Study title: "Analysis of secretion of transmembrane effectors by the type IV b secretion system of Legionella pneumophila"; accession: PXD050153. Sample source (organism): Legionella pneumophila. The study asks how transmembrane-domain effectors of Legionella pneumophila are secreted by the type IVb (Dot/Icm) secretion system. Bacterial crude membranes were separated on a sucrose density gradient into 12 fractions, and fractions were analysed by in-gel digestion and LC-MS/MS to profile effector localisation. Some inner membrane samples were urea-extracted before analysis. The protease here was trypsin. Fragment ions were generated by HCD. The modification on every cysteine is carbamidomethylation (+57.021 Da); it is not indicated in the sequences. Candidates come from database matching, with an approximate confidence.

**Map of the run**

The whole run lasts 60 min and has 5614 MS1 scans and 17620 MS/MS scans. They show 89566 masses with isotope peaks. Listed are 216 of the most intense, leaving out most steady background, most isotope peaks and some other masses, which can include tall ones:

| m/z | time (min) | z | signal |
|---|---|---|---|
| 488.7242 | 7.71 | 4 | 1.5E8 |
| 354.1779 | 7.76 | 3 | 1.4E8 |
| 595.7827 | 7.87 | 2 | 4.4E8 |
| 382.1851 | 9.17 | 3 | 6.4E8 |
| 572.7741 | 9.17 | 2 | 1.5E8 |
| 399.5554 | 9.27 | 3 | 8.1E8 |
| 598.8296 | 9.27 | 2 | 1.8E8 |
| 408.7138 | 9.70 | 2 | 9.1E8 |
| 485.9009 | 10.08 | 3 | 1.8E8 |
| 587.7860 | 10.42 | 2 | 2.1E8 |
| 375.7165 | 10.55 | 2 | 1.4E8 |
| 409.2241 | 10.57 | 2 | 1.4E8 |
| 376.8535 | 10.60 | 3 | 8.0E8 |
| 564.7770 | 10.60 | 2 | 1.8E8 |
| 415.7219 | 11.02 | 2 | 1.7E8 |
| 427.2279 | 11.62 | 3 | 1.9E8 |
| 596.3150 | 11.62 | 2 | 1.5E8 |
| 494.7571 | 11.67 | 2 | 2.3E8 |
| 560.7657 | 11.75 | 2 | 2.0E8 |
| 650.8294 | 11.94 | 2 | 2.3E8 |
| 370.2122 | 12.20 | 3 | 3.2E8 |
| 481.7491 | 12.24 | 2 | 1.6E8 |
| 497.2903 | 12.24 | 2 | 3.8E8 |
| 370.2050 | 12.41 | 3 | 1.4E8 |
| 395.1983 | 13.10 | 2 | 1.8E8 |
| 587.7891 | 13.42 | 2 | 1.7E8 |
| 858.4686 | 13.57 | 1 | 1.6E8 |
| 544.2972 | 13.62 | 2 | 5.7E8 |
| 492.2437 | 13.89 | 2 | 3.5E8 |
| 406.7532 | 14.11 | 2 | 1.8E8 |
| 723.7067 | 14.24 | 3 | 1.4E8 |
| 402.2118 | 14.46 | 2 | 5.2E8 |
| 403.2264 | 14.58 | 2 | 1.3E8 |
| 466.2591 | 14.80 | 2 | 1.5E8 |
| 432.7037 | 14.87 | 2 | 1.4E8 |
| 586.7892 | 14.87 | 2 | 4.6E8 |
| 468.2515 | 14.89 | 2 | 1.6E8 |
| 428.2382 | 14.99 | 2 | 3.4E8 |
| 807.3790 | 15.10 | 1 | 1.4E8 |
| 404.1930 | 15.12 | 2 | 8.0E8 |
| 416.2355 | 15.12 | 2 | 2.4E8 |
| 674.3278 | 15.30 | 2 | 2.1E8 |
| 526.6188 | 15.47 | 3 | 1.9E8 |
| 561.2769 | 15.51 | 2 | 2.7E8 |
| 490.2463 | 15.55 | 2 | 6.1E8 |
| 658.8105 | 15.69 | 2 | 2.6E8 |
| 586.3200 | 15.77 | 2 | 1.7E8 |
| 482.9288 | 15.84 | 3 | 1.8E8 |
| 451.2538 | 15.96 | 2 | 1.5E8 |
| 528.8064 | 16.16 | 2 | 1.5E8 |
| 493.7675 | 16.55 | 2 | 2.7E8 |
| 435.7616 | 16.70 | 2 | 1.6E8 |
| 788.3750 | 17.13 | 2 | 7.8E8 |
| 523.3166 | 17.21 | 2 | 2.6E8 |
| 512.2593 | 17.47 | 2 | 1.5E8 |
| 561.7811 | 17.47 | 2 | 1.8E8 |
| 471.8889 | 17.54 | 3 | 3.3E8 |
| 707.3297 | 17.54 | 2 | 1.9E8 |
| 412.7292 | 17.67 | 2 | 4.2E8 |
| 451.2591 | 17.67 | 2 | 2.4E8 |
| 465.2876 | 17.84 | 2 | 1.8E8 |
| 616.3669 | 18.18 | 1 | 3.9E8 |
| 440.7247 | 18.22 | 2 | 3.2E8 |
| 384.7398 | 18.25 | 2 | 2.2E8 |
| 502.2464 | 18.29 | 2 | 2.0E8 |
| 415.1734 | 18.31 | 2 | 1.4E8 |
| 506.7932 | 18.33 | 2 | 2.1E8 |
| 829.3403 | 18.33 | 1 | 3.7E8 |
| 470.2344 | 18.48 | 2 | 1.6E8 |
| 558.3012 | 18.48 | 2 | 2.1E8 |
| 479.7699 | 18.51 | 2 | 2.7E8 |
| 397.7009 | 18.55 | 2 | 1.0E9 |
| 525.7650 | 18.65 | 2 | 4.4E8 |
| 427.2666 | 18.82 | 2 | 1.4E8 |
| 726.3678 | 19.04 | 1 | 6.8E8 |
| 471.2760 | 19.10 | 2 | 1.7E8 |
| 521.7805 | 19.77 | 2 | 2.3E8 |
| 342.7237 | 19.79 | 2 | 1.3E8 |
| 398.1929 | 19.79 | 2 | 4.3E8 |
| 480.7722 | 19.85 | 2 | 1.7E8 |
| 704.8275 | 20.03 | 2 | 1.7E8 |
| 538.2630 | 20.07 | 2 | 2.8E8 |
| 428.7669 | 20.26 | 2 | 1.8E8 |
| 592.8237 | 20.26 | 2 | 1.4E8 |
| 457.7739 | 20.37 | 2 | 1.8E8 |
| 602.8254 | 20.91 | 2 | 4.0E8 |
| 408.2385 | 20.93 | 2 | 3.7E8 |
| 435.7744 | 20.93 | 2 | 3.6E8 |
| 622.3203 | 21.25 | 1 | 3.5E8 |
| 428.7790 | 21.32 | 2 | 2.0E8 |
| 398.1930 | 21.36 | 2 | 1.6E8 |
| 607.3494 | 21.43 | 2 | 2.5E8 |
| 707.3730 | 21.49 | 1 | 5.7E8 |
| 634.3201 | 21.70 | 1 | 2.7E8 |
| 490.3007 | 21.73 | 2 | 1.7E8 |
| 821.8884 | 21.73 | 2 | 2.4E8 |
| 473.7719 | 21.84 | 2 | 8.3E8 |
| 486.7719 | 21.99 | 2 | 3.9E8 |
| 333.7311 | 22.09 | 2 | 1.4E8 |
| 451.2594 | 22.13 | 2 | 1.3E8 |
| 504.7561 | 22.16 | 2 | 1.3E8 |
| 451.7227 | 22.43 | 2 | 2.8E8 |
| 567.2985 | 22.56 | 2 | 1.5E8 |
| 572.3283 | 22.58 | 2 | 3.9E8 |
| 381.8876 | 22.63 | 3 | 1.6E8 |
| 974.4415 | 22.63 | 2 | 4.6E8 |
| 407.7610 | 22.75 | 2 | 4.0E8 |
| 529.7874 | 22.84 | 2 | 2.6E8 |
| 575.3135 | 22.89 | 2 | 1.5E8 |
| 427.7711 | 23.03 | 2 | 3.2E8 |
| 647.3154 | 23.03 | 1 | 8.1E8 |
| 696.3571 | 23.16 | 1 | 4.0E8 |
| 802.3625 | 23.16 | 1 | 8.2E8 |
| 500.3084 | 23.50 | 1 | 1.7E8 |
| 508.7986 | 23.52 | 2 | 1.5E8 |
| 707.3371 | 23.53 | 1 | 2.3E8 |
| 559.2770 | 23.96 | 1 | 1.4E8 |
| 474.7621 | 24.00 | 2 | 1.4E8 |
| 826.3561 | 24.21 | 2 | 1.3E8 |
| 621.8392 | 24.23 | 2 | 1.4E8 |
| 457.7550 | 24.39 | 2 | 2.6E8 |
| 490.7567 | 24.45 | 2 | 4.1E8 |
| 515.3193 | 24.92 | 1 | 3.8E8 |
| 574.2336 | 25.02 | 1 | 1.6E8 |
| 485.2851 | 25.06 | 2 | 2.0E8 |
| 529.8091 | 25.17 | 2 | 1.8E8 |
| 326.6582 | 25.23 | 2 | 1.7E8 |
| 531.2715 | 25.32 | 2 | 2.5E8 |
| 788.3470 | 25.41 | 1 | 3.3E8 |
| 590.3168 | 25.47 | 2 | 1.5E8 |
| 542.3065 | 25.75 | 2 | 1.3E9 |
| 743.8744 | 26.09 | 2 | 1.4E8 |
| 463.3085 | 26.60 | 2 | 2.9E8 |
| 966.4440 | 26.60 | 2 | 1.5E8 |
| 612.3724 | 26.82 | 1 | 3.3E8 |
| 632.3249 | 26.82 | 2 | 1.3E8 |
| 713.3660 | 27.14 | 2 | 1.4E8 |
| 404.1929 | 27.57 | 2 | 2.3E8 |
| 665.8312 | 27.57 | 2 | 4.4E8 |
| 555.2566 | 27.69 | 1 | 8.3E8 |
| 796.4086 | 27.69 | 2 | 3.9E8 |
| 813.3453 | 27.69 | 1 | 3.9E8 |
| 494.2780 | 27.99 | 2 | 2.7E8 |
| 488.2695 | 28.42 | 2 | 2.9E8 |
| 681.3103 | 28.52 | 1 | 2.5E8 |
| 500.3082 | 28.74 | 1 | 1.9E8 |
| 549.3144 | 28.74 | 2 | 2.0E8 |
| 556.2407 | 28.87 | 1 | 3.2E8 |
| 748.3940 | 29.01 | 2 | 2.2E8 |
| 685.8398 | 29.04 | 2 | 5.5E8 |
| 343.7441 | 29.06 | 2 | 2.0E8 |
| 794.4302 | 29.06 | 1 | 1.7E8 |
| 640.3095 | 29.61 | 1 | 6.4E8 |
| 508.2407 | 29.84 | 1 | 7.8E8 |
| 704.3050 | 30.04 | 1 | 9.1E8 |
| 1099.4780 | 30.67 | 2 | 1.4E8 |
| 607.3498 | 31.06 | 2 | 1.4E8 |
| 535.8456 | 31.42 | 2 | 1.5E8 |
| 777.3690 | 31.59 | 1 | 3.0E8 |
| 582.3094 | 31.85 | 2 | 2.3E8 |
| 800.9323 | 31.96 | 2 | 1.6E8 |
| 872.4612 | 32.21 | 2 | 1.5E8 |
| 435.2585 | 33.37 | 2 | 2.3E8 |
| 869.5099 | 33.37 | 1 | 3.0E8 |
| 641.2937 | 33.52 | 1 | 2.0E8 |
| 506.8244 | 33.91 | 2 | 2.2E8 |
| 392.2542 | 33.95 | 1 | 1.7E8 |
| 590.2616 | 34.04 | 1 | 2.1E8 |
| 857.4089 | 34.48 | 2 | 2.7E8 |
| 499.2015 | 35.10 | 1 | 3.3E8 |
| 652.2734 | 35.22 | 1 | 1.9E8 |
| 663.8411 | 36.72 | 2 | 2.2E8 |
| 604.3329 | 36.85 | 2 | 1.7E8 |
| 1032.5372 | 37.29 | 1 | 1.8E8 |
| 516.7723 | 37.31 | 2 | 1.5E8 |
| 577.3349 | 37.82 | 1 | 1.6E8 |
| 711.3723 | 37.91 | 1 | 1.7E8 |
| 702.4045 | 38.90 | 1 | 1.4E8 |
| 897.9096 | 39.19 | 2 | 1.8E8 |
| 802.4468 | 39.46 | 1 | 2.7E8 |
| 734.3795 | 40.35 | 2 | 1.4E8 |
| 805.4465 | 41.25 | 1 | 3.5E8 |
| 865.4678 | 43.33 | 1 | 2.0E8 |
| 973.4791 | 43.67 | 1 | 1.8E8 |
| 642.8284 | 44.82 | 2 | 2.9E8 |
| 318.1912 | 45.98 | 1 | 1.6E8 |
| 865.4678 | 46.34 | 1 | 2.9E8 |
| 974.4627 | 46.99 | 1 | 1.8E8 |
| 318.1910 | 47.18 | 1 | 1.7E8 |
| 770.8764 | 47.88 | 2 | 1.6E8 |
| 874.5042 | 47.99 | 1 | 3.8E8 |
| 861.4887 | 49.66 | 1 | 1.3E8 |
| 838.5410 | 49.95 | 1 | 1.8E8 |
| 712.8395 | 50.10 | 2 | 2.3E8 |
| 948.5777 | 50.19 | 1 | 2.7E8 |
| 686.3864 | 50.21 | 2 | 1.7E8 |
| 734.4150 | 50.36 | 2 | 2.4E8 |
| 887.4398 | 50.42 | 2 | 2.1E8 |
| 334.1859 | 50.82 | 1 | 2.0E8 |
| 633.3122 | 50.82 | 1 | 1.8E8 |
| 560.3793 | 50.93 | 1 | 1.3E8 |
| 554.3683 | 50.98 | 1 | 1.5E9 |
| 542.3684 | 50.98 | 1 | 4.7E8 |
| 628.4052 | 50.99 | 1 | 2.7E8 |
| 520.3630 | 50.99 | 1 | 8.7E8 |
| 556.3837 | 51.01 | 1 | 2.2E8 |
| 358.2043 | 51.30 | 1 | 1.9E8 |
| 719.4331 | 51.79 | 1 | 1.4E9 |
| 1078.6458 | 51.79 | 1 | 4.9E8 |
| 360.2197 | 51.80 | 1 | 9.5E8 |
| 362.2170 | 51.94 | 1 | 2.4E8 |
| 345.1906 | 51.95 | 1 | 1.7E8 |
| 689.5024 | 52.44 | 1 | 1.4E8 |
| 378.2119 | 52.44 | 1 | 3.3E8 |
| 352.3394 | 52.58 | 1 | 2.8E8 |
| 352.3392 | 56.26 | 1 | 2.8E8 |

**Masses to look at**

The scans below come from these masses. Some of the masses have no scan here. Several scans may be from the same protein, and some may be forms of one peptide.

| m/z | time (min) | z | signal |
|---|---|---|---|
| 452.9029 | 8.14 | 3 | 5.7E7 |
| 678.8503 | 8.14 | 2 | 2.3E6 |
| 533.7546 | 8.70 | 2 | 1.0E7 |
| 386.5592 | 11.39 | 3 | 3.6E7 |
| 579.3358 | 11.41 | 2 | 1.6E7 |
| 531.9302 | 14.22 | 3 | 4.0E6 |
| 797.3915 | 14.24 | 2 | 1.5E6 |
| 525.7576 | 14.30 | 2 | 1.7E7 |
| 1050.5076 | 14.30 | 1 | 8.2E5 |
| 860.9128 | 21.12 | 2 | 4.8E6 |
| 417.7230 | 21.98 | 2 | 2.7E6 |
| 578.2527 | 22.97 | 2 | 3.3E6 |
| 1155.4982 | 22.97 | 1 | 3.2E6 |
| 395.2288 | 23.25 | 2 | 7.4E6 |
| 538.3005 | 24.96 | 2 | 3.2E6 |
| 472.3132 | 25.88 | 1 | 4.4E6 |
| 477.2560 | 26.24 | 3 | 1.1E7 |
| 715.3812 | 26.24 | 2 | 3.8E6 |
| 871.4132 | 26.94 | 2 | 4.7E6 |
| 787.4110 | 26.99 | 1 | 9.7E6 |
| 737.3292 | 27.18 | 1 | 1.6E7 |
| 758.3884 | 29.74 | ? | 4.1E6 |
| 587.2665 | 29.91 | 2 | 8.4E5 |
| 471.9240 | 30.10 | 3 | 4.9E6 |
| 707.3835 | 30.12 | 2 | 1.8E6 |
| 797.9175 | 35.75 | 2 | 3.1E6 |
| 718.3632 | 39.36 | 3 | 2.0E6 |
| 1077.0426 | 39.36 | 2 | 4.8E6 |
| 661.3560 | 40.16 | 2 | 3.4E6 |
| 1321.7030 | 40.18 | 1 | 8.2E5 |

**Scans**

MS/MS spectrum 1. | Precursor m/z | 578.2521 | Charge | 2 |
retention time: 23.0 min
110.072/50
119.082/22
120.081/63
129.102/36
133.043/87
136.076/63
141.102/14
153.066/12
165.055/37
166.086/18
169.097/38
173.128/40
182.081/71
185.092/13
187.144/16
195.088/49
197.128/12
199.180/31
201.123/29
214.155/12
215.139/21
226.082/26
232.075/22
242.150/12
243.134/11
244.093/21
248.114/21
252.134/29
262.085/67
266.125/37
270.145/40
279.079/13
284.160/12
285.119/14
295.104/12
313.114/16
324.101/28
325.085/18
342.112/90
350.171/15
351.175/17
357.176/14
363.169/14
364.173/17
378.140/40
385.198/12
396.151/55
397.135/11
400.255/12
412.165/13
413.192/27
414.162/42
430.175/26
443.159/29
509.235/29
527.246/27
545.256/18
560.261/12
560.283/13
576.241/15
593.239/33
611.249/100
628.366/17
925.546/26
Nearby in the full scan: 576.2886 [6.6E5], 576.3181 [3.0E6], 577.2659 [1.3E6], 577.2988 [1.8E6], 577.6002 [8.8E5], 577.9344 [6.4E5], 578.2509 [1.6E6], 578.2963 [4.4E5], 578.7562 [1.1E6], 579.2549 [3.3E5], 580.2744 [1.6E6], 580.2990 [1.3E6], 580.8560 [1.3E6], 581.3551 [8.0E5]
Marked peaks: 182.081 (y1+ +Y); 342.112 (y2+ +C); 443.159 (y3+ +T); 611.249 (y5+ +PA); 244.093 (b2+ +EN); 545.256 (b5+ +STL); 324.101 (y2-H2O+); 593.239 (y5-H2O+); 226.082 (b2-H2O+); 313.114 (b3-H2O+); 414.162 (b4-H2O+); 527.246 (b5-H2O+); 252.134 (internal PAT-H2O); 270.145 (internal PAT); 430.175 (internal PATC); 133.043 (immonium C(cam)); 136.076 (immonium Y)
Best candidate: ENSTLPATCY
P(correct): 99%
From: DUF4189 domain-containing protein (JBK99_05895, A0A130WTZ6)

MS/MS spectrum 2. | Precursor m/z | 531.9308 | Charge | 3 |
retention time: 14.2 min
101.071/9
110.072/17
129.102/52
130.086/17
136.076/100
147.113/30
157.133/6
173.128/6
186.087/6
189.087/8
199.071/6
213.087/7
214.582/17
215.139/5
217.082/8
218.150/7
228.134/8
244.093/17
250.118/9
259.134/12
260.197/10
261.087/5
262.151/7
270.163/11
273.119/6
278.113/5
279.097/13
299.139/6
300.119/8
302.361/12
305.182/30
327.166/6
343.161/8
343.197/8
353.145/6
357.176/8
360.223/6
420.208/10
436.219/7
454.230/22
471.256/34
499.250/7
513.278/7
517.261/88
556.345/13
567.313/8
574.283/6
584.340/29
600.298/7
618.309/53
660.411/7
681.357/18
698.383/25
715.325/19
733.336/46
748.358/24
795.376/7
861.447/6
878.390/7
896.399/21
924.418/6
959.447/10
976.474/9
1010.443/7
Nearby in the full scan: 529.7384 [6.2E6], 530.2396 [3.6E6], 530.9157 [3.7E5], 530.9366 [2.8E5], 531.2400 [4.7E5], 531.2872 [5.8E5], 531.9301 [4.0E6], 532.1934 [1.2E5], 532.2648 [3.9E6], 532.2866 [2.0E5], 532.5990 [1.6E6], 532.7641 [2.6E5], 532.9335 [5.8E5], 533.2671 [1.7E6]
Marked peaks: 147.113 (y1+ +K); 218.150 (y2+ +A); 305.182 (y3+ +S); 420.208 (y4+ +D); 517.261 (y5+ +P); 259.134 (y5++); 618.309 (y6+ +T); 733.336 (y7+ +D); 896.399 (y8+ +Y); 1010.443 (y9+ +N); 343.197 (b3+ +KVD); 471.256 (b4+ +Q); 584.340 (b5+ +I); 698.383 (b6+ +N); 861.447 (b7+ +Y); 976.474 (b8+ +D); 129.102 (y1-H2O+); 130.086 (y1-NH3+); 499.250 (y5-H2O+); 600.298 (y6-H2O+); 715.325 (y7-H2O+); 878.390 (y8-H2O+); 454.230 (b4-NH3+); 567.313 (b5-NH3+); 681.357 (b6-NH3+); 959.447 (b8-NH3+); 556.345 (a5+); 189.087 (internal DT-CO); 199.071 (internal DT-H2O); 213.087 (internal PD); 217.082 (internal DT); 228.134 (internal IN); 244.093 (internal DQ); 250.118 (internal NY-CO); 278.113 (internal NY); 279.097 (internal YD); 300.119 (internal PDS); 343.161 (internal VDQ); 357.176 (internal DQI); 101.071 (immonium Q); 136.076 (immonium Y)
Best candidate: KVDQINYDTPDSAK
P(correct): 99%
From: Transcription termination factor Rho (rho, A0A0C9P9X4)

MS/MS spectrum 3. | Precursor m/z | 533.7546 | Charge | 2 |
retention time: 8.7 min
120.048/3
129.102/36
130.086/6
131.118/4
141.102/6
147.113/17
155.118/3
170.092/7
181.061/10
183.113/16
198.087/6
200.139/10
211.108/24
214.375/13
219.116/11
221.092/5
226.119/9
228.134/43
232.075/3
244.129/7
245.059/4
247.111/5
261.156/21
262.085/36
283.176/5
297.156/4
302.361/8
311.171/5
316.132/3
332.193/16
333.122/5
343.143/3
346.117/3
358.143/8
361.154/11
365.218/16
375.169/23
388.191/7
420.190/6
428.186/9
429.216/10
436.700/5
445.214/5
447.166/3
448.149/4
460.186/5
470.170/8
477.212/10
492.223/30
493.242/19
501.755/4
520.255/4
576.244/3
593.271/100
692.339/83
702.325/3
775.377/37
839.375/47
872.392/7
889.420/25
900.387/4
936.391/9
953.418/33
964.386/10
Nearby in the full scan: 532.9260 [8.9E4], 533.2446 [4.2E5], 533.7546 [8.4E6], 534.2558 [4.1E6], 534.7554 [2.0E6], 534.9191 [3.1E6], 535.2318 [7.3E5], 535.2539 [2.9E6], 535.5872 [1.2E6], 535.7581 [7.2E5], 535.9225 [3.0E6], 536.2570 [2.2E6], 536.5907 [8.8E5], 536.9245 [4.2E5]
Marked peaks: 147.113 (y1+ +K); 261.156 (y2+ +N); 332.193 (y3+ +A); 492.223 (y4+ +C); 593.271 (y5+ +T); 692.339 (y6+ +V); 839.375 (y7+ +M(+15.99)); 420.190 (y7++); 953.418 (y8+ +N); 477.212 (y8++); 228.134 (b2+ +IN); 375.169 (b3+ +M(+15.99)); 129.102 (y1-H2O+); 130.086 (y1-NH3+); 244.129 (y2-NH3+); 576.244 (y5-NH3+); 775.377 (y7-CH4SO+); 388.191 (y7-CH4SO++); 889.420 (y8-CH4SO+); 936.391 (y8-NH3+); 445.214 (y8-CH4SO++); 211.108 (b2-NH3+); 311.171 (b3-CH4SO+); 358.143 (b3-NH3+); 200.139 (a2+); 501.755 (precursor-CH4SO++); 219.116 (internal M(+15.99)V-CO); 232.075 (internal CA); 247.111 (internal M(+15.99)V); 262.085 (internal NM(+15.99)); 333.122 (internal TCA); 346.117 (internal CAN); 361.154 (internal NM(+15.99)V); 447.166 (internal TCAN)
Best candidate: INM(+15.99)VTCANK
P(correct): 99%
From: DUF4189 domain-containing protein (JBK99_05895, A0A130WTZ6)

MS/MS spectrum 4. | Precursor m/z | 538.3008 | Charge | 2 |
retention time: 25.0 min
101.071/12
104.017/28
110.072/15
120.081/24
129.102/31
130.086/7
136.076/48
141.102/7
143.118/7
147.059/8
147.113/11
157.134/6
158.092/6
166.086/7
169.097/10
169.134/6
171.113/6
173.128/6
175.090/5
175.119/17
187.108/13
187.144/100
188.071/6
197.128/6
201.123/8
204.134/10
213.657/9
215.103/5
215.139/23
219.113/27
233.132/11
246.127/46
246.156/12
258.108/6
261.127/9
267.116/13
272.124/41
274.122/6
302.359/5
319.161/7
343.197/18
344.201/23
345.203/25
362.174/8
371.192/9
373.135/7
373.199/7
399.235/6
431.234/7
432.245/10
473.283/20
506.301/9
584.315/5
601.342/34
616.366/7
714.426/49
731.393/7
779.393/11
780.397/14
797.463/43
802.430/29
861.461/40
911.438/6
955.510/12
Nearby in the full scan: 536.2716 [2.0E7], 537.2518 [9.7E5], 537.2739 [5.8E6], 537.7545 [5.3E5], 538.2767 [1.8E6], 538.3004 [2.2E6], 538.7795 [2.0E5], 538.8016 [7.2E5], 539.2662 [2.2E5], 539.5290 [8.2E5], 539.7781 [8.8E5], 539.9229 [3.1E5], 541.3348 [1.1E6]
Marked peaks: 175.119 (y1+ +R); 246.156 (y2+ +A); 473.283 (y4+ +NI); 601.342 (y5+ +Q); 714.426 (y6+ +L); 861.461 (y7+ +M(+15.99)); 431.234 (y7++); 215.139 (b2+ +TL); 362.174 (b3+ +M(+15.99)); 158.092 (y1-NH3+); 584.315 (y5-NH3+); 797.463 (y7-CH4SO+); 399.235 (y7-CH4SO++); 197.128 (b2-H2O+); 187.144 (a2+); 506.301 (precursor-CH4SO++); 101.071 (immonium Q)
Best candidate: TLM(+15.99)LQNIAR
P(correct): 99%
From: Transcription termination factor Rho (rho, A0A0C9P9X4)

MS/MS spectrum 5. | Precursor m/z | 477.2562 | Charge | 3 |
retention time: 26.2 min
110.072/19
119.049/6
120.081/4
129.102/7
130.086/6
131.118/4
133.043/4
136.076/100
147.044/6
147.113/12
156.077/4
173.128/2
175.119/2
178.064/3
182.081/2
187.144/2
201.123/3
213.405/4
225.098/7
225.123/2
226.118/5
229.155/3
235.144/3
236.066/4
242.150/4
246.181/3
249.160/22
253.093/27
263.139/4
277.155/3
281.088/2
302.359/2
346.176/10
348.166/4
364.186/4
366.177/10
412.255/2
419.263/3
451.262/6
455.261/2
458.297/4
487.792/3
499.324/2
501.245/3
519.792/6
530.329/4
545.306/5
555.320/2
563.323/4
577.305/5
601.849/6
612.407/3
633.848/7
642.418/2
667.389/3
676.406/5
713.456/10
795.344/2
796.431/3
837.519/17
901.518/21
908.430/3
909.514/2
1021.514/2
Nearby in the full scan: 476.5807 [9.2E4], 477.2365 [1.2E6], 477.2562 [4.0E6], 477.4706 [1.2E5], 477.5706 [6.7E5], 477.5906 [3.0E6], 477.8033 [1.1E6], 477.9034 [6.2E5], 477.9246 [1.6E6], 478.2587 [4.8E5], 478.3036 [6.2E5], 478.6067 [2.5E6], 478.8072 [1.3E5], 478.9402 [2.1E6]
Marked peaks: 147.113 (y1+ +K); 246.181 (y2+ +V); 563.323 (y5+ +GM(+15.99)L); 676.406 (y6+ +L); 901.518 (y8+ +PQ); 451.262 (y8++); 519.792 (y9++ +H); 577.305 (y10++ +D); 633.848 (y11++ +L); 277.155 (b2+ +YL); 129.102 (y1-H2O+); 130.086 (y1-NH3+); 229.155 (y2-NH3+); 499.324 (y5-CH4SO+); 612.407 (y6-CH4SO+); 837.519 (y8-CH4SO+); 419.263 (y8-CH4SO++); 487.792 (y9-CH4SO++); 545.306 (y10-CH4SO++); 601.849 (y11-CH4SO++); 249.160 (a2+); 364.186 (a3+); 225.098 (internal DH-CO); 226.118 (internal PQ); 242.150 (internal QL); 253.093 (internal DH); 366.177 (internal LDH); 110.072 (immonium H); 136.076 (immonium Y)
Best candidate: YLDHPQLGM(+15.99)LVK
P(correct): 99%
From: CsiV family protein (JBJ86_07870, A0A133X5N1)

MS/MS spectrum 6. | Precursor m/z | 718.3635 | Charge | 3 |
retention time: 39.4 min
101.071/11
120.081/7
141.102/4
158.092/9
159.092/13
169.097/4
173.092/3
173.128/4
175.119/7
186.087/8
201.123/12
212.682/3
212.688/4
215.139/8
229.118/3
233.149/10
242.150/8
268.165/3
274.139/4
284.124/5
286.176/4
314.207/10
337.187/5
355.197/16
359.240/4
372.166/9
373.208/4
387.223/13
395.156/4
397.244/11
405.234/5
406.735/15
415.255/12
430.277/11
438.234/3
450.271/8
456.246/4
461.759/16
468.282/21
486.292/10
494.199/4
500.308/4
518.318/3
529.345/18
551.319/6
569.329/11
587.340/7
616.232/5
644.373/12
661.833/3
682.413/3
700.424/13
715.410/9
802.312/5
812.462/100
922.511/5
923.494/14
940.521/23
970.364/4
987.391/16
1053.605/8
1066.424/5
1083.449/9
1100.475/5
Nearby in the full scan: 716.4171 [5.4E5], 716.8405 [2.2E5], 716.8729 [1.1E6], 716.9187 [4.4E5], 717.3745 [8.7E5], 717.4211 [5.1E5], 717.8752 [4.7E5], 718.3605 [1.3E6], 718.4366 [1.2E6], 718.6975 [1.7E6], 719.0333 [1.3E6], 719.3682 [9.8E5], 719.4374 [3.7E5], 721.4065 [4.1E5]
Marked peaks: 175.119 (y1+ +R); 359.240 (y3+ +AL); 430.277 (y4+ +A); 529.345 (y5+ +V); 644.373 (y6+ +D); 715.410 (y7+ +A); 812.462 (y8+ +P); 406.735 (y8++); 940.521 (y9+ +Q); 1053.605 (y10+ +I); 186.087 (b2+ +NA); 372.166 (b3+ +W); 987.391 (b9+); 1100.475 (b10+ +L); 922.511 (y9-H2O+); 923.494 (y9-NH3+); 461.759 (y9-H2O++); 970.364 (b9-NH3+); 1083.449 (b10-NH3+); 158.092 (a2+); 141.102 (internal PA-CO); 169.097 (internal PA); 201.123 (internal DL-CO); 229.118 (internal DL); 242.150 (internal IQ); 284.124 (internal PAD); 456.246 (internal NDLI); 101.071 (immonium Q); 159.092 (immonium W)
Best candidate: NAWGNNTNDLIQPADVAALR
P(correct): 99%
From: Cytochrome c oxidase subunit 2 (lpg2897, Q5ZRI4)

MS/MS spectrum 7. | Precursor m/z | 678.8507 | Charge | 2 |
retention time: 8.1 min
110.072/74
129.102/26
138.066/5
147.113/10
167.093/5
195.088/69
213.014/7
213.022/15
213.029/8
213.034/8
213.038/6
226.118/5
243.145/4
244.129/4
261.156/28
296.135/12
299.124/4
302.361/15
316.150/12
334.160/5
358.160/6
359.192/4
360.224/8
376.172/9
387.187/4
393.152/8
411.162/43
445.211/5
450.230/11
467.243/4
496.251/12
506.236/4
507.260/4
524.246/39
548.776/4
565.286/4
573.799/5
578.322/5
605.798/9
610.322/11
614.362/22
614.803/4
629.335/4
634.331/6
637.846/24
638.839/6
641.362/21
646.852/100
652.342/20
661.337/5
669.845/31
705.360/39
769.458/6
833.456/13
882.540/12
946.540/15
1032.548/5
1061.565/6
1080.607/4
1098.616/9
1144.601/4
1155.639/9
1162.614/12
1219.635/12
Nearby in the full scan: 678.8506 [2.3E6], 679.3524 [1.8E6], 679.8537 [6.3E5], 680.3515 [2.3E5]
Marked peaks: 147.113 (y1+ +K); 261.156 (y2+ +N); 360.224 (y3+ +V); 507.260 (y4+ +M(+15.99)); 705.360 (y6+ +PT); 833.456 (y7+ +K); 946.540 (y8+ +I); 1061.565 (y9+ +D); 1162.614 (y10+ +T); 1219.635 (y11+ +G); 610.322 (y11++); 195.088 (b2+ +HG); 296.135 (b3+ +T); 411.162 (b4+ +D); 524.246 (b5+ +I); 652.342 (b6+ +K); 548.776 (b10++); 605.798 (b11++ +N); 129.102 (y1-H2O+); 243.145 (y2-H2O+); 244.129 (y2-NH3+); 641.362 (y6-CH4SO+); 769.458 (y7-CH4SO+); 882.540 (y8-CH4SO+); 1098.616 (y10-CH4SO+); 1144.601 (y10-H2O+); 1155.639 (y11-CH4SO+); 578.322 (y11-CH4SO++); 393.152 (b4-H2O+); 506.236 (b5-H2O+); 634.331 (b6-H2O+); 1032.548 (b10-CH4SO+); 167.093 (a2+); 496.251 (a5+); 646.852 (precursor-CH4SO++); 669.845 (precursor-H2O++); 387.187 (internal GTDI); 445.211 (internal PTM(+15.99)V); 110.072 (immonium H)
Best candidate: HGTDIKPTM(+15.99)VNK
P(correct): 99%
From: Cytochrome c oxidase subunit 2 (lpg2897, Q5ZRI4)

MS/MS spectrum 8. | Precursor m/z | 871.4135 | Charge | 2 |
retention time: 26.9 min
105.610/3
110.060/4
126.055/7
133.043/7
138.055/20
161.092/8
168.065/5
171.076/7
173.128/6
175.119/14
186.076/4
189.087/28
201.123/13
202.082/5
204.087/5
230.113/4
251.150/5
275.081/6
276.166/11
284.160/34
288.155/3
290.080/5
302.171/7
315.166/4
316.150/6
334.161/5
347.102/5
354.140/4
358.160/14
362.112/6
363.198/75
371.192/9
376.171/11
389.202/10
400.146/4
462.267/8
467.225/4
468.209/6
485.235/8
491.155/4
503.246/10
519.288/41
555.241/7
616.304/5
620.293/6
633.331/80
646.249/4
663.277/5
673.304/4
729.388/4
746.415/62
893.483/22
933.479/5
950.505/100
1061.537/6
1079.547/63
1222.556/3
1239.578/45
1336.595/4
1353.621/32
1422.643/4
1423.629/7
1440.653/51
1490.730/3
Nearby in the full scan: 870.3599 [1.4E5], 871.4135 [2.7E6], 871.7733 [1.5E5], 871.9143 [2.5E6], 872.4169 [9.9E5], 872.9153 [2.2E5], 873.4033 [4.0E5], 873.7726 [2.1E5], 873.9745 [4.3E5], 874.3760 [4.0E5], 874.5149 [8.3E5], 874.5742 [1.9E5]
Marked peaks: 175.119 (y1+ +R); 276.166 (y2+ +T); 363.198 (y3+ +S); 462.267 (y4+ +V); 519.288 (y5+ +G); 633.331 (y6+ +N); 746.415 (y7+ +I); 893.483 (y8+ +F); 950.505 (y9+ +G); 1079.547 (y10+ +E); 1239.578 (y11+ +C); 620.293 (y11++); 1353.621 (y12+ +N); 1440.653 (y13+ +S); 189.087 (b2+ +TS); 302.171 (b3+ +I); 389.202 (b4+ +S); 503.246 (b5+ +N); 663.277 (b6+ +C); 616.304 (y6-NH3+); 729.388 (y7-NH3+); 933.479 (y9-NH3+); 1061.537 (y10-H2O+); 1222.556 (y11-NH3+); 1336.595 (y12-NH3+); 1422.643 (y13-H2O+); 1423.629 (y13-NH3+); 171.076 (b2-H2O+); 284.160 (b3-H2O+); 371.192 (b4-H2O+); 485.235 (b5-H2O+); 646.249 (b6-NH3+); 161.092 (a2+); 173.128 (internal SI-CO); 201.123 (internal SI); 202.082 (internal SN); 275.081 (internal NC); 288.155 (internal SIS); 290.080 (internal CE); 315.166 (internal ISN); 347.102 (internal CEG); 362.112 (internal SNC); 491.155 (internal SNCE); 133.043 (immonium C(cam))
Best candidate: TSISNCEGFINGVSTR
P(correct): 99%
From: DUF4189 domain-containing protein (JBK99_05895, A0A130WTZ6)

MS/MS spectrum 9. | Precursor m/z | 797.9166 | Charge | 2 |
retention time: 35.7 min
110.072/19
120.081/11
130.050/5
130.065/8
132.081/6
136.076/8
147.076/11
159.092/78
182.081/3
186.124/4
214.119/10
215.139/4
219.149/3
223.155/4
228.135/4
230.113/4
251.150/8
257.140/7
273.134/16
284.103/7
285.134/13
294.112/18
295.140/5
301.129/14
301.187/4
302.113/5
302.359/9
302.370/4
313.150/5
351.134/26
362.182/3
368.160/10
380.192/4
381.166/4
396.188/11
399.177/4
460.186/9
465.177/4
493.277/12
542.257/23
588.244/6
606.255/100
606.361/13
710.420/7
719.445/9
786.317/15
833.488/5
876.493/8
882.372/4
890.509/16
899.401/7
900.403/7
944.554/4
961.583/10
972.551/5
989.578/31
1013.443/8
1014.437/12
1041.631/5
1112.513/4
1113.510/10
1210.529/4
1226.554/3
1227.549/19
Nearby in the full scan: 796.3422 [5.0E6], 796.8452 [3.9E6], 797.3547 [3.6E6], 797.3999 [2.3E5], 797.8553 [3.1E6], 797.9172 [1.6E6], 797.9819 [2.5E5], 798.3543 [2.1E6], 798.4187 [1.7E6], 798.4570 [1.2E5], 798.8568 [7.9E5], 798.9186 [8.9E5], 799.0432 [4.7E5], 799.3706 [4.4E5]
Marked peaks: 147.076 (y1+ +Q); 294.112 (y2+ +M(+15.99)); 606.255 (y6+); 251.150 (b2+ +HI); 380.192 (b3+ +E); 493.277 (b4+ +L); 606.361 (b5+ +L); 719.445 (b6+ +L); 833.488 (b7+ +N); 890.509 (b8+ +G); 989.578 (b9+ +V); 130.050 (y1-NH3+); 230.113 (y2-CH4SO+); 542.257 (y6-CH4SO+); 588.244 (y6-H2O+); 362.182 (b3-H2O+); 972.551 (b9-NH3+); 223.155 (a2+); 961.583 (a9+); 313.150 (internal PGSA); 460.186 (internal PGSAM(+15.99)); 110.072 (immonium H)
Best candidate: HIELLLNGVPGSAM(+15.99)Q
P(correct): 99%
From: Cytochrome c oxidase subunit 2 (lpg2897, Q5ZRI4)

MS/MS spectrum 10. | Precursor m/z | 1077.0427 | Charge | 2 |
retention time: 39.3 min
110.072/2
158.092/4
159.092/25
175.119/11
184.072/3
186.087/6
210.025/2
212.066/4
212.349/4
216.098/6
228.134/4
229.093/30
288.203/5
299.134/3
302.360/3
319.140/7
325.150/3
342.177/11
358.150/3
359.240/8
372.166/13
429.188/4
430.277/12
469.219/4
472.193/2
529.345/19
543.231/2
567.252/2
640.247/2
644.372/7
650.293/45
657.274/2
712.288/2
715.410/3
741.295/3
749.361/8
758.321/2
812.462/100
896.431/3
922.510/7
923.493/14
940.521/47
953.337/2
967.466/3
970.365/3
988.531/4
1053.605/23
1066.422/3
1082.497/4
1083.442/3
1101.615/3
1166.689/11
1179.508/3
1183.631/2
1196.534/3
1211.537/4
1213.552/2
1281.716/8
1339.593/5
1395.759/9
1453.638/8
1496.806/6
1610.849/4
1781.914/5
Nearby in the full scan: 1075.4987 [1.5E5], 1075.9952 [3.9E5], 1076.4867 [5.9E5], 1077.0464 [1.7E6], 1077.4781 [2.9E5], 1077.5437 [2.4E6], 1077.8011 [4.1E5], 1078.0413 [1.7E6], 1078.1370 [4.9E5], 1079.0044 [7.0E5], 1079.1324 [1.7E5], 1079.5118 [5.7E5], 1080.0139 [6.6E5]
Same neutral mass as scan 6, in a different charge state and at about the same time. The peaks in common include scan 6's y3+, y4+, y5+, y6+, y7+, y8+, y9+ and y10+.
Marked peaks: 175.119 (y1+ +R); 288.203 (y2+ +L); 359.240 (y3+ +A); 430.277 (y4+ +A); 529.345 (y5+ +V); 644.372 (y6+ +D); 715.410 (y7+ +A); 812.462 (y8+ +P); 940.521 (y9+ +Q); 1053.605 (y10+ +I); 1166.689 (y11+ +L); 1281.716 (y12+ +D); 1395.759 (y13+ +N); 1496.806 (y14+ +T); 1610.849 (y15+ +N); 1781.914 (y17+ +GN); 186.087 (b2+ +NA); 372.166 (b3+ +W); 429.188 (b4+ +G); 543.231 (b5+ +N); 657.274 (b6+ +N); 758.321 (b7+ +T); 1213.552 (b11+); 922.510 (y9-H2O+); 923.493 (y9-NH3+); 640.247 (b6-NH3+); 741.295 (b7-NH3+); 970.365 (b9-NH3+); 1083.442 (b10-NH3+); 1196.534 (b11-NH3+); 158.092 (a2+); 216.098 (internal NT); 229.093 (internal NN); 358.150 (internal WGN); 472.193 (internal WGNN); 159.092 (immonium W)
Best candidate: NAWGNNTNDLIQPADVAALR
P(correct): 99%
From: Cytochrome c oxidase subunit 2 (lpg2897, Q5ZRI4)

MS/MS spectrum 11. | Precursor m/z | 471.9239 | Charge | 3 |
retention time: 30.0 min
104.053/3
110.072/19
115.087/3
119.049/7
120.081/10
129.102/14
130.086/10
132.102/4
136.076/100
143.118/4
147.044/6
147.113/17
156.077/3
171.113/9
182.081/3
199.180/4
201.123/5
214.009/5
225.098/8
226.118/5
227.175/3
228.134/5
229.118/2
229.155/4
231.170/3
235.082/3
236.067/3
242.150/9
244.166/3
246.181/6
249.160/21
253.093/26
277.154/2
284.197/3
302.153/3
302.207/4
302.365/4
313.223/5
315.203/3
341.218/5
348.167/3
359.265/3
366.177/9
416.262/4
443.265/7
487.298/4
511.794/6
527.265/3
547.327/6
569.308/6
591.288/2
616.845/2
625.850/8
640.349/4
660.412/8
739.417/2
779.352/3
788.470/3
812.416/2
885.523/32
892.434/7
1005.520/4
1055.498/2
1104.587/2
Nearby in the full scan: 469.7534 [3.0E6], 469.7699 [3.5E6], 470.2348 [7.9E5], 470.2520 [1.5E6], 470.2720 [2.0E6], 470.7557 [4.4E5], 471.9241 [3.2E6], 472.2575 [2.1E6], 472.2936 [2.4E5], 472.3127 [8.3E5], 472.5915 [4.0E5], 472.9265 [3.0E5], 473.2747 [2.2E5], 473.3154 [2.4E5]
Compared with scan 5, the neutral mass is about 16.00 Da lighter. The peaks in common include scan 5's b2+, y1+ and y2+. Shifted by that mass, divided by the ion's charge: scan 5's y5+ to 547.327, y6+ to 660.412, y8+ to 885.523, y8++ to 443.265, y9++ to 511.794.
Marked peaks: 147.113 (y1+ +K); 246.181 (y2+ +V); 359.265 (y3+ +L); 547.327 (y5+ +GM); 660.412 (y6+ +L); 788.470 (y7+ +Q); 885.523 (y8+ +P); 443.265 (y8++); 511.794 (y9++ +H); 569.308 (y10++ +D); 625.850 (y11++ +L); 277.154 (b2+ +YL); 1055.498 (b9+); 129.102 (y1-H2O+); 130.086 (y1-NH3+); 229.155 (y2-NH3+); 616.845 (y11-H2O++); 249.160 (a2+); 143.118 (internal LG-CO); 171.113 (internal LG); 201.123 (internal LD-CO); 225.098 (internal DH-CO); 226.118 (internal PQ); 229.118 (internal LD); 242.150 (internal QL); 253.093 (internal DH); 302.153 (internal LGM); 366.177 (internal LDH); 527.265 (internal PQLGM); 640.349 (internal PQLGML); 104.053 (immonium M); 110.072 (immonium H); 136.076 (immonium Y)
Best candidate: YLDHPQLGMLVK
P(correct): 99%
From: CsiV family protein (JBJ86_07870, A0A133X5N1)

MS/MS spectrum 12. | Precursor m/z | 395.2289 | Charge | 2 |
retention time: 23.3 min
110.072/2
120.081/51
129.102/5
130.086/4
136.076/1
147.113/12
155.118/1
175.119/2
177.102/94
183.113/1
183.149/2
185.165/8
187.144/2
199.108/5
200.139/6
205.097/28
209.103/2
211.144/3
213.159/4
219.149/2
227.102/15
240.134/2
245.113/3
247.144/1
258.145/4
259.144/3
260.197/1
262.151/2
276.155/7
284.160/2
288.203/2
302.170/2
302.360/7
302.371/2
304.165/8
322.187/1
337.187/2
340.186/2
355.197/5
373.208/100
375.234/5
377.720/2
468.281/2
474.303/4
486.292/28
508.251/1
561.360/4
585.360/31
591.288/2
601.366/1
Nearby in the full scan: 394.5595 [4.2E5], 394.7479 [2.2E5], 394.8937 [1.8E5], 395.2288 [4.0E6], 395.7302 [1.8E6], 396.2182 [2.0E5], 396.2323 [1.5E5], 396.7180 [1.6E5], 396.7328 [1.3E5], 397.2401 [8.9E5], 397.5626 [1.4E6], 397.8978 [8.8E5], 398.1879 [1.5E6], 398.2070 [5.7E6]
Marked peaks: 147.113 (y1+ +K); 276.155 (y2+ +E); 373.208 (y3+ +P); 486.292 (y4+ +L); 585.360 (y5+ +V); 205.097 (b2+ +GF); 304.165 (b3+ +V); 129.102 (y1-H2O+); 130.086 (y1-NH3+); 258.145 (y2-H2O+); 355.197 (y3-H2O+); 468.281 (y4-H2O+); 177.102 (a2+); 183.149 (internal LP-CO); 185.165 (internal VL-CO); 199.108 (internal PE-CO); 211.144 (internal LP); 213.159 (internal VL); 219.149 (internal FV-CO); 227.102 (internal PE); 247.144 (internal FV); 340.186 (internal LPE); 120.081 (immonium F)
Best candidate: GFVLPEK
P(correct): 99%
From: Enhanced entry protein EnhB (JBK99_11455, A0AAN2UXY0)

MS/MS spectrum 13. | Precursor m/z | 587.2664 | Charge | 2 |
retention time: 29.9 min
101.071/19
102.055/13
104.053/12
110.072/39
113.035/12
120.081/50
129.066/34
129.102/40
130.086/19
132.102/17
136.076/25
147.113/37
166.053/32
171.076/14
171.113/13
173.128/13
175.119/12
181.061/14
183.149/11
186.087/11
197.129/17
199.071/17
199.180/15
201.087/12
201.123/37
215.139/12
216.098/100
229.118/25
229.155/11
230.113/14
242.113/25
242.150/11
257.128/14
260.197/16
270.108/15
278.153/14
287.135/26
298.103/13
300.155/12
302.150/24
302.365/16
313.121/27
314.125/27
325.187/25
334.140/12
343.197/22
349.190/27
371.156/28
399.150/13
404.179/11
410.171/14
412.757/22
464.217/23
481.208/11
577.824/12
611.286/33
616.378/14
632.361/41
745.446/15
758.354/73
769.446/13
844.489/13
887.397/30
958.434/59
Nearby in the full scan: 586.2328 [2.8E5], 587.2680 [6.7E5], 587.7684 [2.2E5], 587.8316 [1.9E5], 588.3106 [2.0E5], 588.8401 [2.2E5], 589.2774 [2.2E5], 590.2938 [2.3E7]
Marked peaks: 147.113 (y1+ +K); 278.153 (y2+ +M); 349.190 (y3+ +A); 464.217 (y4+ +D); 611.286 (y5+ +F); 758.354 (y6+ +F); 887.397 (y7+ +E); 958.434 (y8+ +A); 216.098 (b2+ +TN); 287.135 (b3+ +A); 129.102 (y1-H2O+); 130.086 (y1-NH3+); 199.071 (b2-NH3+); 270.108 (b3-NH3+); 399.150 (b4-NH3+); 334.140 (internal FDA); 410.171 (internal FFD); 481.208 (internal FFDA); 102.055 (immonium E); 104.053 (immonium M); 120.081 (immonium F)
Best candidate: TNAEFFDAMK
P(correct): 99%
From: Transcription termination factor Rho (rho, A0A0C9P9X4)

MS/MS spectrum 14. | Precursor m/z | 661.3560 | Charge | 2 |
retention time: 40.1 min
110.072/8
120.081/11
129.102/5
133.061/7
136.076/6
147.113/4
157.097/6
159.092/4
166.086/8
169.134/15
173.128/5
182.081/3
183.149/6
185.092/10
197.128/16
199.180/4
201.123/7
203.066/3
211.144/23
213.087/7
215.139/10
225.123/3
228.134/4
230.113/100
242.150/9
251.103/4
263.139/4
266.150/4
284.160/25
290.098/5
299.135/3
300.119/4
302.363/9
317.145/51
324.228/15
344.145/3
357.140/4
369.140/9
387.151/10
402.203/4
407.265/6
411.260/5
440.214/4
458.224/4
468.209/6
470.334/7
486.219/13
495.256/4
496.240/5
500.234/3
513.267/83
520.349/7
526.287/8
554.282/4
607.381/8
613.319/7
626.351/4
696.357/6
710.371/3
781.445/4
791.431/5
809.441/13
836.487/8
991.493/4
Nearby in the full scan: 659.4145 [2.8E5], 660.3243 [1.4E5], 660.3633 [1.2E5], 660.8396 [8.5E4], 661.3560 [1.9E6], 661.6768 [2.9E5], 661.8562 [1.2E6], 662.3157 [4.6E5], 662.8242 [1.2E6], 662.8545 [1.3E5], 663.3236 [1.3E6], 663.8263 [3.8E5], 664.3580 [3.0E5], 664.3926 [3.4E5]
Marked peaks: 133.061 (y1+ +N); 230.113 (y2+ +P); 317.145 (y3+ +S); 513.267 (y5+ +PV); 626.351 (y6+ +I); 836.487 (y8+ +PL); 203.066 (b2+ +SD); 290.098 (b3+ +S); 387.151 (b4+ +P); 486.219 (b5+ +V); 696.357 (b7+ +PL); 809.441 (b8+ +I); 213.087 (y2-NH3+); 299.135 (y3-H2O+); 300.119 (y3-NH3+); 495.256 (y5-H2O+); 496.240 (y5-NH3+); 369.140 (b4-H2O+); 468.209 (b5-H2O+); 791.431 (b8-H2O+); 458.224 (a5+); 781.445 (a8+); 157.097 (internal SP-CO); 169.134 (internal PV-CO); 183.149 (internal PL-CO); 185.092 (internal SP); 197.128 (internal PV); 211.144 (internal PL); 266.150 (internal SPV-H2O); 284.160 (internal SPV); 324.228 (internal PLI); 407.265 (internal PVPL); 520.349 (internal PVPLI); 607.381 (internal PLIPVS)
Best candidate: SDSPVPLIPVSPN
P(correct): 99%
From: CsiV family protein (JBJ86_07870, A0A133X5N1)

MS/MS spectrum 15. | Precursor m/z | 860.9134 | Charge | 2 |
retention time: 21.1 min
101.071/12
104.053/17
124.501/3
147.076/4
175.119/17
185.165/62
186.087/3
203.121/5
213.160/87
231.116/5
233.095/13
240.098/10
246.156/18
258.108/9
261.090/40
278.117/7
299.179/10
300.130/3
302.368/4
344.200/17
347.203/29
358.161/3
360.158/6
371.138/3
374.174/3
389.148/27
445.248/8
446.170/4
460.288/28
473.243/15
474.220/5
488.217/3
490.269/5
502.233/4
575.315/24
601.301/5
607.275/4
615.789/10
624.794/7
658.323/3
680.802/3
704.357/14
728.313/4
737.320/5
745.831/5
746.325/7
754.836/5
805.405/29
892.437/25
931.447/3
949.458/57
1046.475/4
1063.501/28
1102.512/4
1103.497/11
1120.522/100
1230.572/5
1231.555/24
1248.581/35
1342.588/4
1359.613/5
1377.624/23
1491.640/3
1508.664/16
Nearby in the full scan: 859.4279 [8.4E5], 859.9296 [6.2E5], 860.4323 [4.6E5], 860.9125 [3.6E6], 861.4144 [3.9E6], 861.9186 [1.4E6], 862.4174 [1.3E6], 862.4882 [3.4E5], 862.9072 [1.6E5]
Marked peaks: 175.119 (y1+ +R); 246.156 (y2+ +A); 347.203 (y3+ +T); 460.288 (y4+ +L); 575.315 (y5+ +D); 704.357 (y6+ +E); 805.405 (y7+ +T); 892.437 (y8+ +S); 949.458 (y9+ +G); 1063.501 (y10+ +N); 1120.522 (y11+ +G); 1248.581 (y12+ +Q); 624.794 (y12++); 1377.624 (y13+ +E); 1508.664 (y14+ +M); 754.836 (y14++); 213.160 (b2+ +LV); 344.200 (b3+ +M); 473.243 (b4+ +E); 601.301 (b5+ +Q); 658.323 (b6+ +G); 931.447 (y9-H2O+); 1046.475 (y10-NH3+); 1102.512 (y11-H2O+); 1103.497 (y11-NH3+); 1230.572 (y12-H2O+); 1231.555 (y12-NH3+); 615.789 (y12-H2O++); 1359.613 (y13-H2O+); 680.802 (y13-NH3++); 1491.640 (y14-NH3+); 745.831 (y14-H2O++); 746.325 (y14-NH3++); 185.165 (a2+); 445.248 (a4+); 186.087 (internal QG); 203.121 (internal VM-CO); 231.116 (internal VM); 233.095 (internal ME-CO); 240.098 (internal EQ-H2O); 258.108 (internal EQ); 261.090 (internal ME); 300.130 (internal QGN); 358.161 (internal EDL); 360.158 (internal VME); 371.138 (internal MEQ-H2O); 389.148 (internal MEQ); 446.170 (internal MEQG); 488.217 (internal VMEQ); 101.071 (immonium Q); 104.053 (immonium M)
Best candidate: LVMEQGNGSTEDLTAR
P(correct): 99%
From: Transcription termination factor Rho (rho, A0A0C9P9X4)

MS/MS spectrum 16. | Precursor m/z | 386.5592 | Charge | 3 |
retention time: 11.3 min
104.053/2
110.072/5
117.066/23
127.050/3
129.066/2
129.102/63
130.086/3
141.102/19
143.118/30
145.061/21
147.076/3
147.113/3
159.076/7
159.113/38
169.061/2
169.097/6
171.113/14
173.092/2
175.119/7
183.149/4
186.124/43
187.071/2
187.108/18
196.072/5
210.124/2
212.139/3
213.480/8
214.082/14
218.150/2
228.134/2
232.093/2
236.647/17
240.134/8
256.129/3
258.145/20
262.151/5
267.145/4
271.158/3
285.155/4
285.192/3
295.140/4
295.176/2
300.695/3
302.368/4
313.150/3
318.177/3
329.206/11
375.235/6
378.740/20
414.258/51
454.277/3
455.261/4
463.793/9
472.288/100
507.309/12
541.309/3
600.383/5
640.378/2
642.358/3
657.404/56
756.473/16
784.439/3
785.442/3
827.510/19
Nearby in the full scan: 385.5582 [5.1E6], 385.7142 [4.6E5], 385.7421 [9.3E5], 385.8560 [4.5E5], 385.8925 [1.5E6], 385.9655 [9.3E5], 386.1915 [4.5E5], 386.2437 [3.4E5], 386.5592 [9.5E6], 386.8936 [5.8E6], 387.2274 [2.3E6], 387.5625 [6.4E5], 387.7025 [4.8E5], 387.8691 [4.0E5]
Marked peaks: 175.119 (y1+ +R); 262.151 (y2+ +S); 375.235 (y3+ +I); 472.288 (y4+ +P); 236.647 (y4++); 600.383 (y5+ +K); 300.695 (y5++); 657.404 (y6+ +G); 329.206 (y6++); 756.473 (y7+ +V); 378.740 (y7++); 827.510 (y8+ +A); 414.258 (y8++); 463.793 (y9++ +V); 507.309 (y10++ +S); 145.061 (b2+ +GS); 232.093 (b3+ +S); 454.277 (y4-H2O+); 455.261 (y4-NH3+); 228.134 (y4-NH3++); 640.378 (y6-NH3+); 127.050 (b2-H2O+); 214.082 (b3-H2O+); 313.150 (b4-H2O+); 117.066 (a2+); 143.118 (internal VA-CO); 159.113 (internal SV-CO); 169.097 (internal SV-H2O); 171.113 (internal VA); 186.124 (internal GK); 187.108 (internal SV); 240.134 (internal SVA-H2O); 258.145 (internal SVA); 285.192 (internal VGK)
Best candidate: GSSVAVGKPISR
P(correct): 99%
From: Cytochrome c oxidase subunit 2 (lpg2897, Q5ZRI4)

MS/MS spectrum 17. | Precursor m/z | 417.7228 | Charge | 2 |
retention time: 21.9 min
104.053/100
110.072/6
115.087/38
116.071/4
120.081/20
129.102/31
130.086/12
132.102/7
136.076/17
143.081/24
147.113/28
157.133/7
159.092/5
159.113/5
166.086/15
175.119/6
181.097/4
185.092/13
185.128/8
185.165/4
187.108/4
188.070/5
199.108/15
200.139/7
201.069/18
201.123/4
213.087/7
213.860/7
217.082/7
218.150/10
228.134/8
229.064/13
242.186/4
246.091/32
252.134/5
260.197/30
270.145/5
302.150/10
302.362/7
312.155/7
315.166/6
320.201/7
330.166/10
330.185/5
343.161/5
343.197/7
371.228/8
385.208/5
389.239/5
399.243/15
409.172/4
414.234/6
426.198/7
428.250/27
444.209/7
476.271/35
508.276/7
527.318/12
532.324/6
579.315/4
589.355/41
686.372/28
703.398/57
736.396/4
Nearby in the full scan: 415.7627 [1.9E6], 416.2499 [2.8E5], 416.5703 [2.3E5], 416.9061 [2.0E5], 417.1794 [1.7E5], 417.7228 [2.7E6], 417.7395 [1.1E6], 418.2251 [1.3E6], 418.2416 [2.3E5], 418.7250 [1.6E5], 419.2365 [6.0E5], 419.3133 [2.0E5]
Marked peaks: 147.113 (y1+ +K); 260.197 (y2+ +L); 389.239 (y3+ +E); 476.271 (y4+ +S); 589.355 (y5+ +L); 703.398 (y6+ +N); 246.091 (b2+ +MN); 129.102 (y1-H2O+); 130.086 (y1-NH3+); 242.186 (y2-H2O+); 371.228 (y3-H2O+); 686.372 (y6-NH3+); 343.197 (y6-H2O++); 229.064 (b2-NH3+); 200.139 (internal NL-CO); 201.123 (internal LS); 217.082 (internal SE); 228.134 (internal NL); 312.155 (internal LSE-H2O); 315.166 (internal NLS); 330.166 (internal LSE); 444.209 (internal NLSE); 104.053 (immonium M)
Best candidate: MNLSELK
P(correct): 99%
From: Transcription termination factor Rho (rho, A0A0C9P9X4)

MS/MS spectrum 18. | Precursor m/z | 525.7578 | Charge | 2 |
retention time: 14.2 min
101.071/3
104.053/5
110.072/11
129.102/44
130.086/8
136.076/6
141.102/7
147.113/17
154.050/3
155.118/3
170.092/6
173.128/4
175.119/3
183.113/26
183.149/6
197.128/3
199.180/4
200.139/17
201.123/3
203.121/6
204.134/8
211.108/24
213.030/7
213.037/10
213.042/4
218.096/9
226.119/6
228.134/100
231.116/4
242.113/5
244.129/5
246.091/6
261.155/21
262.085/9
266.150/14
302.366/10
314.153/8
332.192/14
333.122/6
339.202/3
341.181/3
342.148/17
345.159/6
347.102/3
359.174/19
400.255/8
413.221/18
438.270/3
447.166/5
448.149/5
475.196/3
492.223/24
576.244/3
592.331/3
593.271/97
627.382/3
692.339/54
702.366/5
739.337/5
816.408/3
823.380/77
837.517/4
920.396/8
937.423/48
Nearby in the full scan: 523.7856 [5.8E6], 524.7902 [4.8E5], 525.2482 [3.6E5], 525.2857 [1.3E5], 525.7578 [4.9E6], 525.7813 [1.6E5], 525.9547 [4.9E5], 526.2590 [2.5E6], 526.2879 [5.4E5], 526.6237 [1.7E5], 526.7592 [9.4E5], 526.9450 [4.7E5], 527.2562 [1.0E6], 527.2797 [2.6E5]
Against scan 3, the neutral mass is about 15.99 Da lighter. The peaks in common include scan 3's b2+, y1+, y2+, y3+, y4+, y5+ and y6+. Shifted by that mass: scan 3's b3+ to 359.174, y7+ to 823.380, y8+ to 937.423.
Marked peaks: 147.113 (y1+ +K); 261.155 (y2+ +N); 332.192 (y3+ +A); 492.223 (y4+ +C); 593.271 (y5+ +T); 692.339 (y6+ +V); 823.380 (y7+ +M); 937.423 (y8+ +N); 228.134 (b2+ +IN); 359.174 (b3+ +M); 129.102 (y1-H2O+); 130.086 (y1-NH3+); 244.129 (y2-NH3+); 475.196 (y4-NH3+); 576.244 (y5-NH3+); 920.396 (y8-NH3+); 211.108 (b2-NH3+); 342.148 (b3-NH3+); 200.139 (a2+); 173.128 (internal VT-CO); 183.113 (internal VT-H2O); 201.123 (internal VT); 203.121 (internal MV-CO); 218.096 (internal NM-CO); 231.116 (internal MV); 246.091 (internal NM); 262.085 (internal TC); 333.122 (internal TCA); 345.159 (internal NMV); 447.166 (internal TCAN); 104.053 (immonium M)
Best candidate: INMVTCANK
P(correct): 99%
From: DUF4189 domain-containing protein (JBK99_05895, A0A130WTZ6)

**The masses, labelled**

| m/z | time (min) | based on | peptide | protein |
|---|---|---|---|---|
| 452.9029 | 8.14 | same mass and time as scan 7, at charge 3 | HGTDIKPTM(+15.99)VNK | Cytochrome c oxidase subunit 2 (Q5ZRI4) |
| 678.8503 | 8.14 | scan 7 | HGTDIKPTM(+15.99)VNK | Cytochrome c oxidase subunit 2 (Q5ZRI4) |
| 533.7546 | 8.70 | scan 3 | INM(+15.99)VTCANK | DUF4189 domain-containing protein (A0A130WTZ6) |
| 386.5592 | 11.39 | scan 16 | GSSVAVGKPISR | Cytochrome c oxidase subunit 2 (Q5ZRI4) |
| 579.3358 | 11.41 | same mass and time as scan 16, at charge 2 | GSSVAVGKPISR | Cytochrome c oxidase subunit 2 (Q5ZRI4) |
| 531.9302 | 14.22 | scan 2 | KVDQINYDTPDSAK | rho |
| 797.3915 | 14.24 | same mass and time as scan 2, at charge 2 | KVDQINYDTPDSAK | rho |
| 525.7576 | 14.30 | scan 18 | INMVTCANK | DUF4189 domain-containing protein (A0A130WTZ6) |
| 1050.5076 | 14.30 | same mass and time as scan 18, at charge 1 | INMVTCANK | DUF4189 domain-containing protein (A0A130WTZ6) |
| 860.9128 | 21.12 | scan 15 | LVMEQGNGSTEDLTAR | rho |
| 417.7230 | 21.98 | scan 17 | MNLSELK | rho |
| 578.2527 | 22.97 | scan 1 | ENSTLPATCY | DUF4189 domain-containing protein (A0A130WTZ6) |
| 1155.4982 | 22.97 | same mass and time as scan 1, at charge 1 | ENSTLPATCY | DUF4189 domain-containing protein (A0A130WTZ6) |
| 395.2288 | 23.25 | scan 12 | GFVLPEK | Enhanced entry protein EnhB (A0AAN2UXY0) |
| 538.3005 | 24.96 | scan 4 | TLM(+15.99)LQNIAR | rho |
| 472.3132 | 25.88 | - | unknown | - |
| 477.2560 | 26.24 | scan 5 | YLDHPQLGM(+15.99)LVK | CsiV family protein (A0A133X5N1) |
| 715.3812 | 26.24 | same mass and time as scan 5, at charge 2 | YLDHPQLGM(+15.99)LVK | CsiV family protein (A0A133X5N1) |
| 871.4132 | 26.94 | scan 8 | TSISNCEGFINGVSTR | DUF4189 domain-containing protein (A0A130WTZ6) |
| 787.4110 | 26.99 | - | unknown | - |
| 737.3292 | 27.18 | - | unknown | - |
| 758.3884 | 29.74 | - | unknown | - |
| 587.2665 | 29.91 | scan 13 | TNAEFFDAMK | rho |
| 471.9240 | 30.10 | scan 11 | YLDHPQLGMLVK | CsiV family protein (A0A133X5N1) |
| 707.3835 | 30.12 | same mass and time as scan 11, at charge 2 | YLDHPQLGMLVK | CsiV family protein (A0A133X5N1) |
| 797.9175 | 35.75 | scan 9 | HIELLLNGVPGSAM(+15.99)Q | Cytochrome c oxidase subunit 2 (Q5ZRI4) |
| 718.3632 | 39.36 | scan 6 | NAWGNNTNDLIQPADVAALR | Cytochrome c oxidase subunit 2 (Q5ZRI4) |
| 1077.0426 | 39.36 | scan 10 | NAWGNNTNDLIQPADVAALR | Cytochrome c oxidase subunit 2 (Q5ZRI4) |
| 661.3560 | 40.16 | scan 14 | SDSPVPLIPVSPN | CsiV family protein (A0A133X5N1) |
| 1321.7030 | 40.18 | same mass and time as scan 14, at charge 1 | SDSPVPLIPVSPN | CsiV family protein (A0A133X5N1) |

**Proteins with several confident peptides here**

- Scans 1, 3, 8 and 18: 3 peptides of DUF4189 domain-containing protein (JBK99_05895, A0A130WTZ6). These scans cover residues 73-88 and 124-142 of its 157 residues.
- Scans 2, 4, 13, 15 and 17: 5 peptides of Transcription termination factor Rho (rho, A0A0C9P9X4). These scans cover residues 1-7, 115-128, 145-160, 185-193 and 408-417 of its 420 residues.
- Scans 5, 11 and 14: 2 peptides of CsiV family protein (JBJ86_07870, A0A133X5N1). These scans cover residues 42-54 and 167-178 of its 184 residues.
- Scans 6, 7, 9, 10 and 16: 4 peptides of Cytochrome c oxidase subunit 2 (lpg2897, Q5ZRI4). These scans cover residues 317-343 and 363-394 of its 401 residues.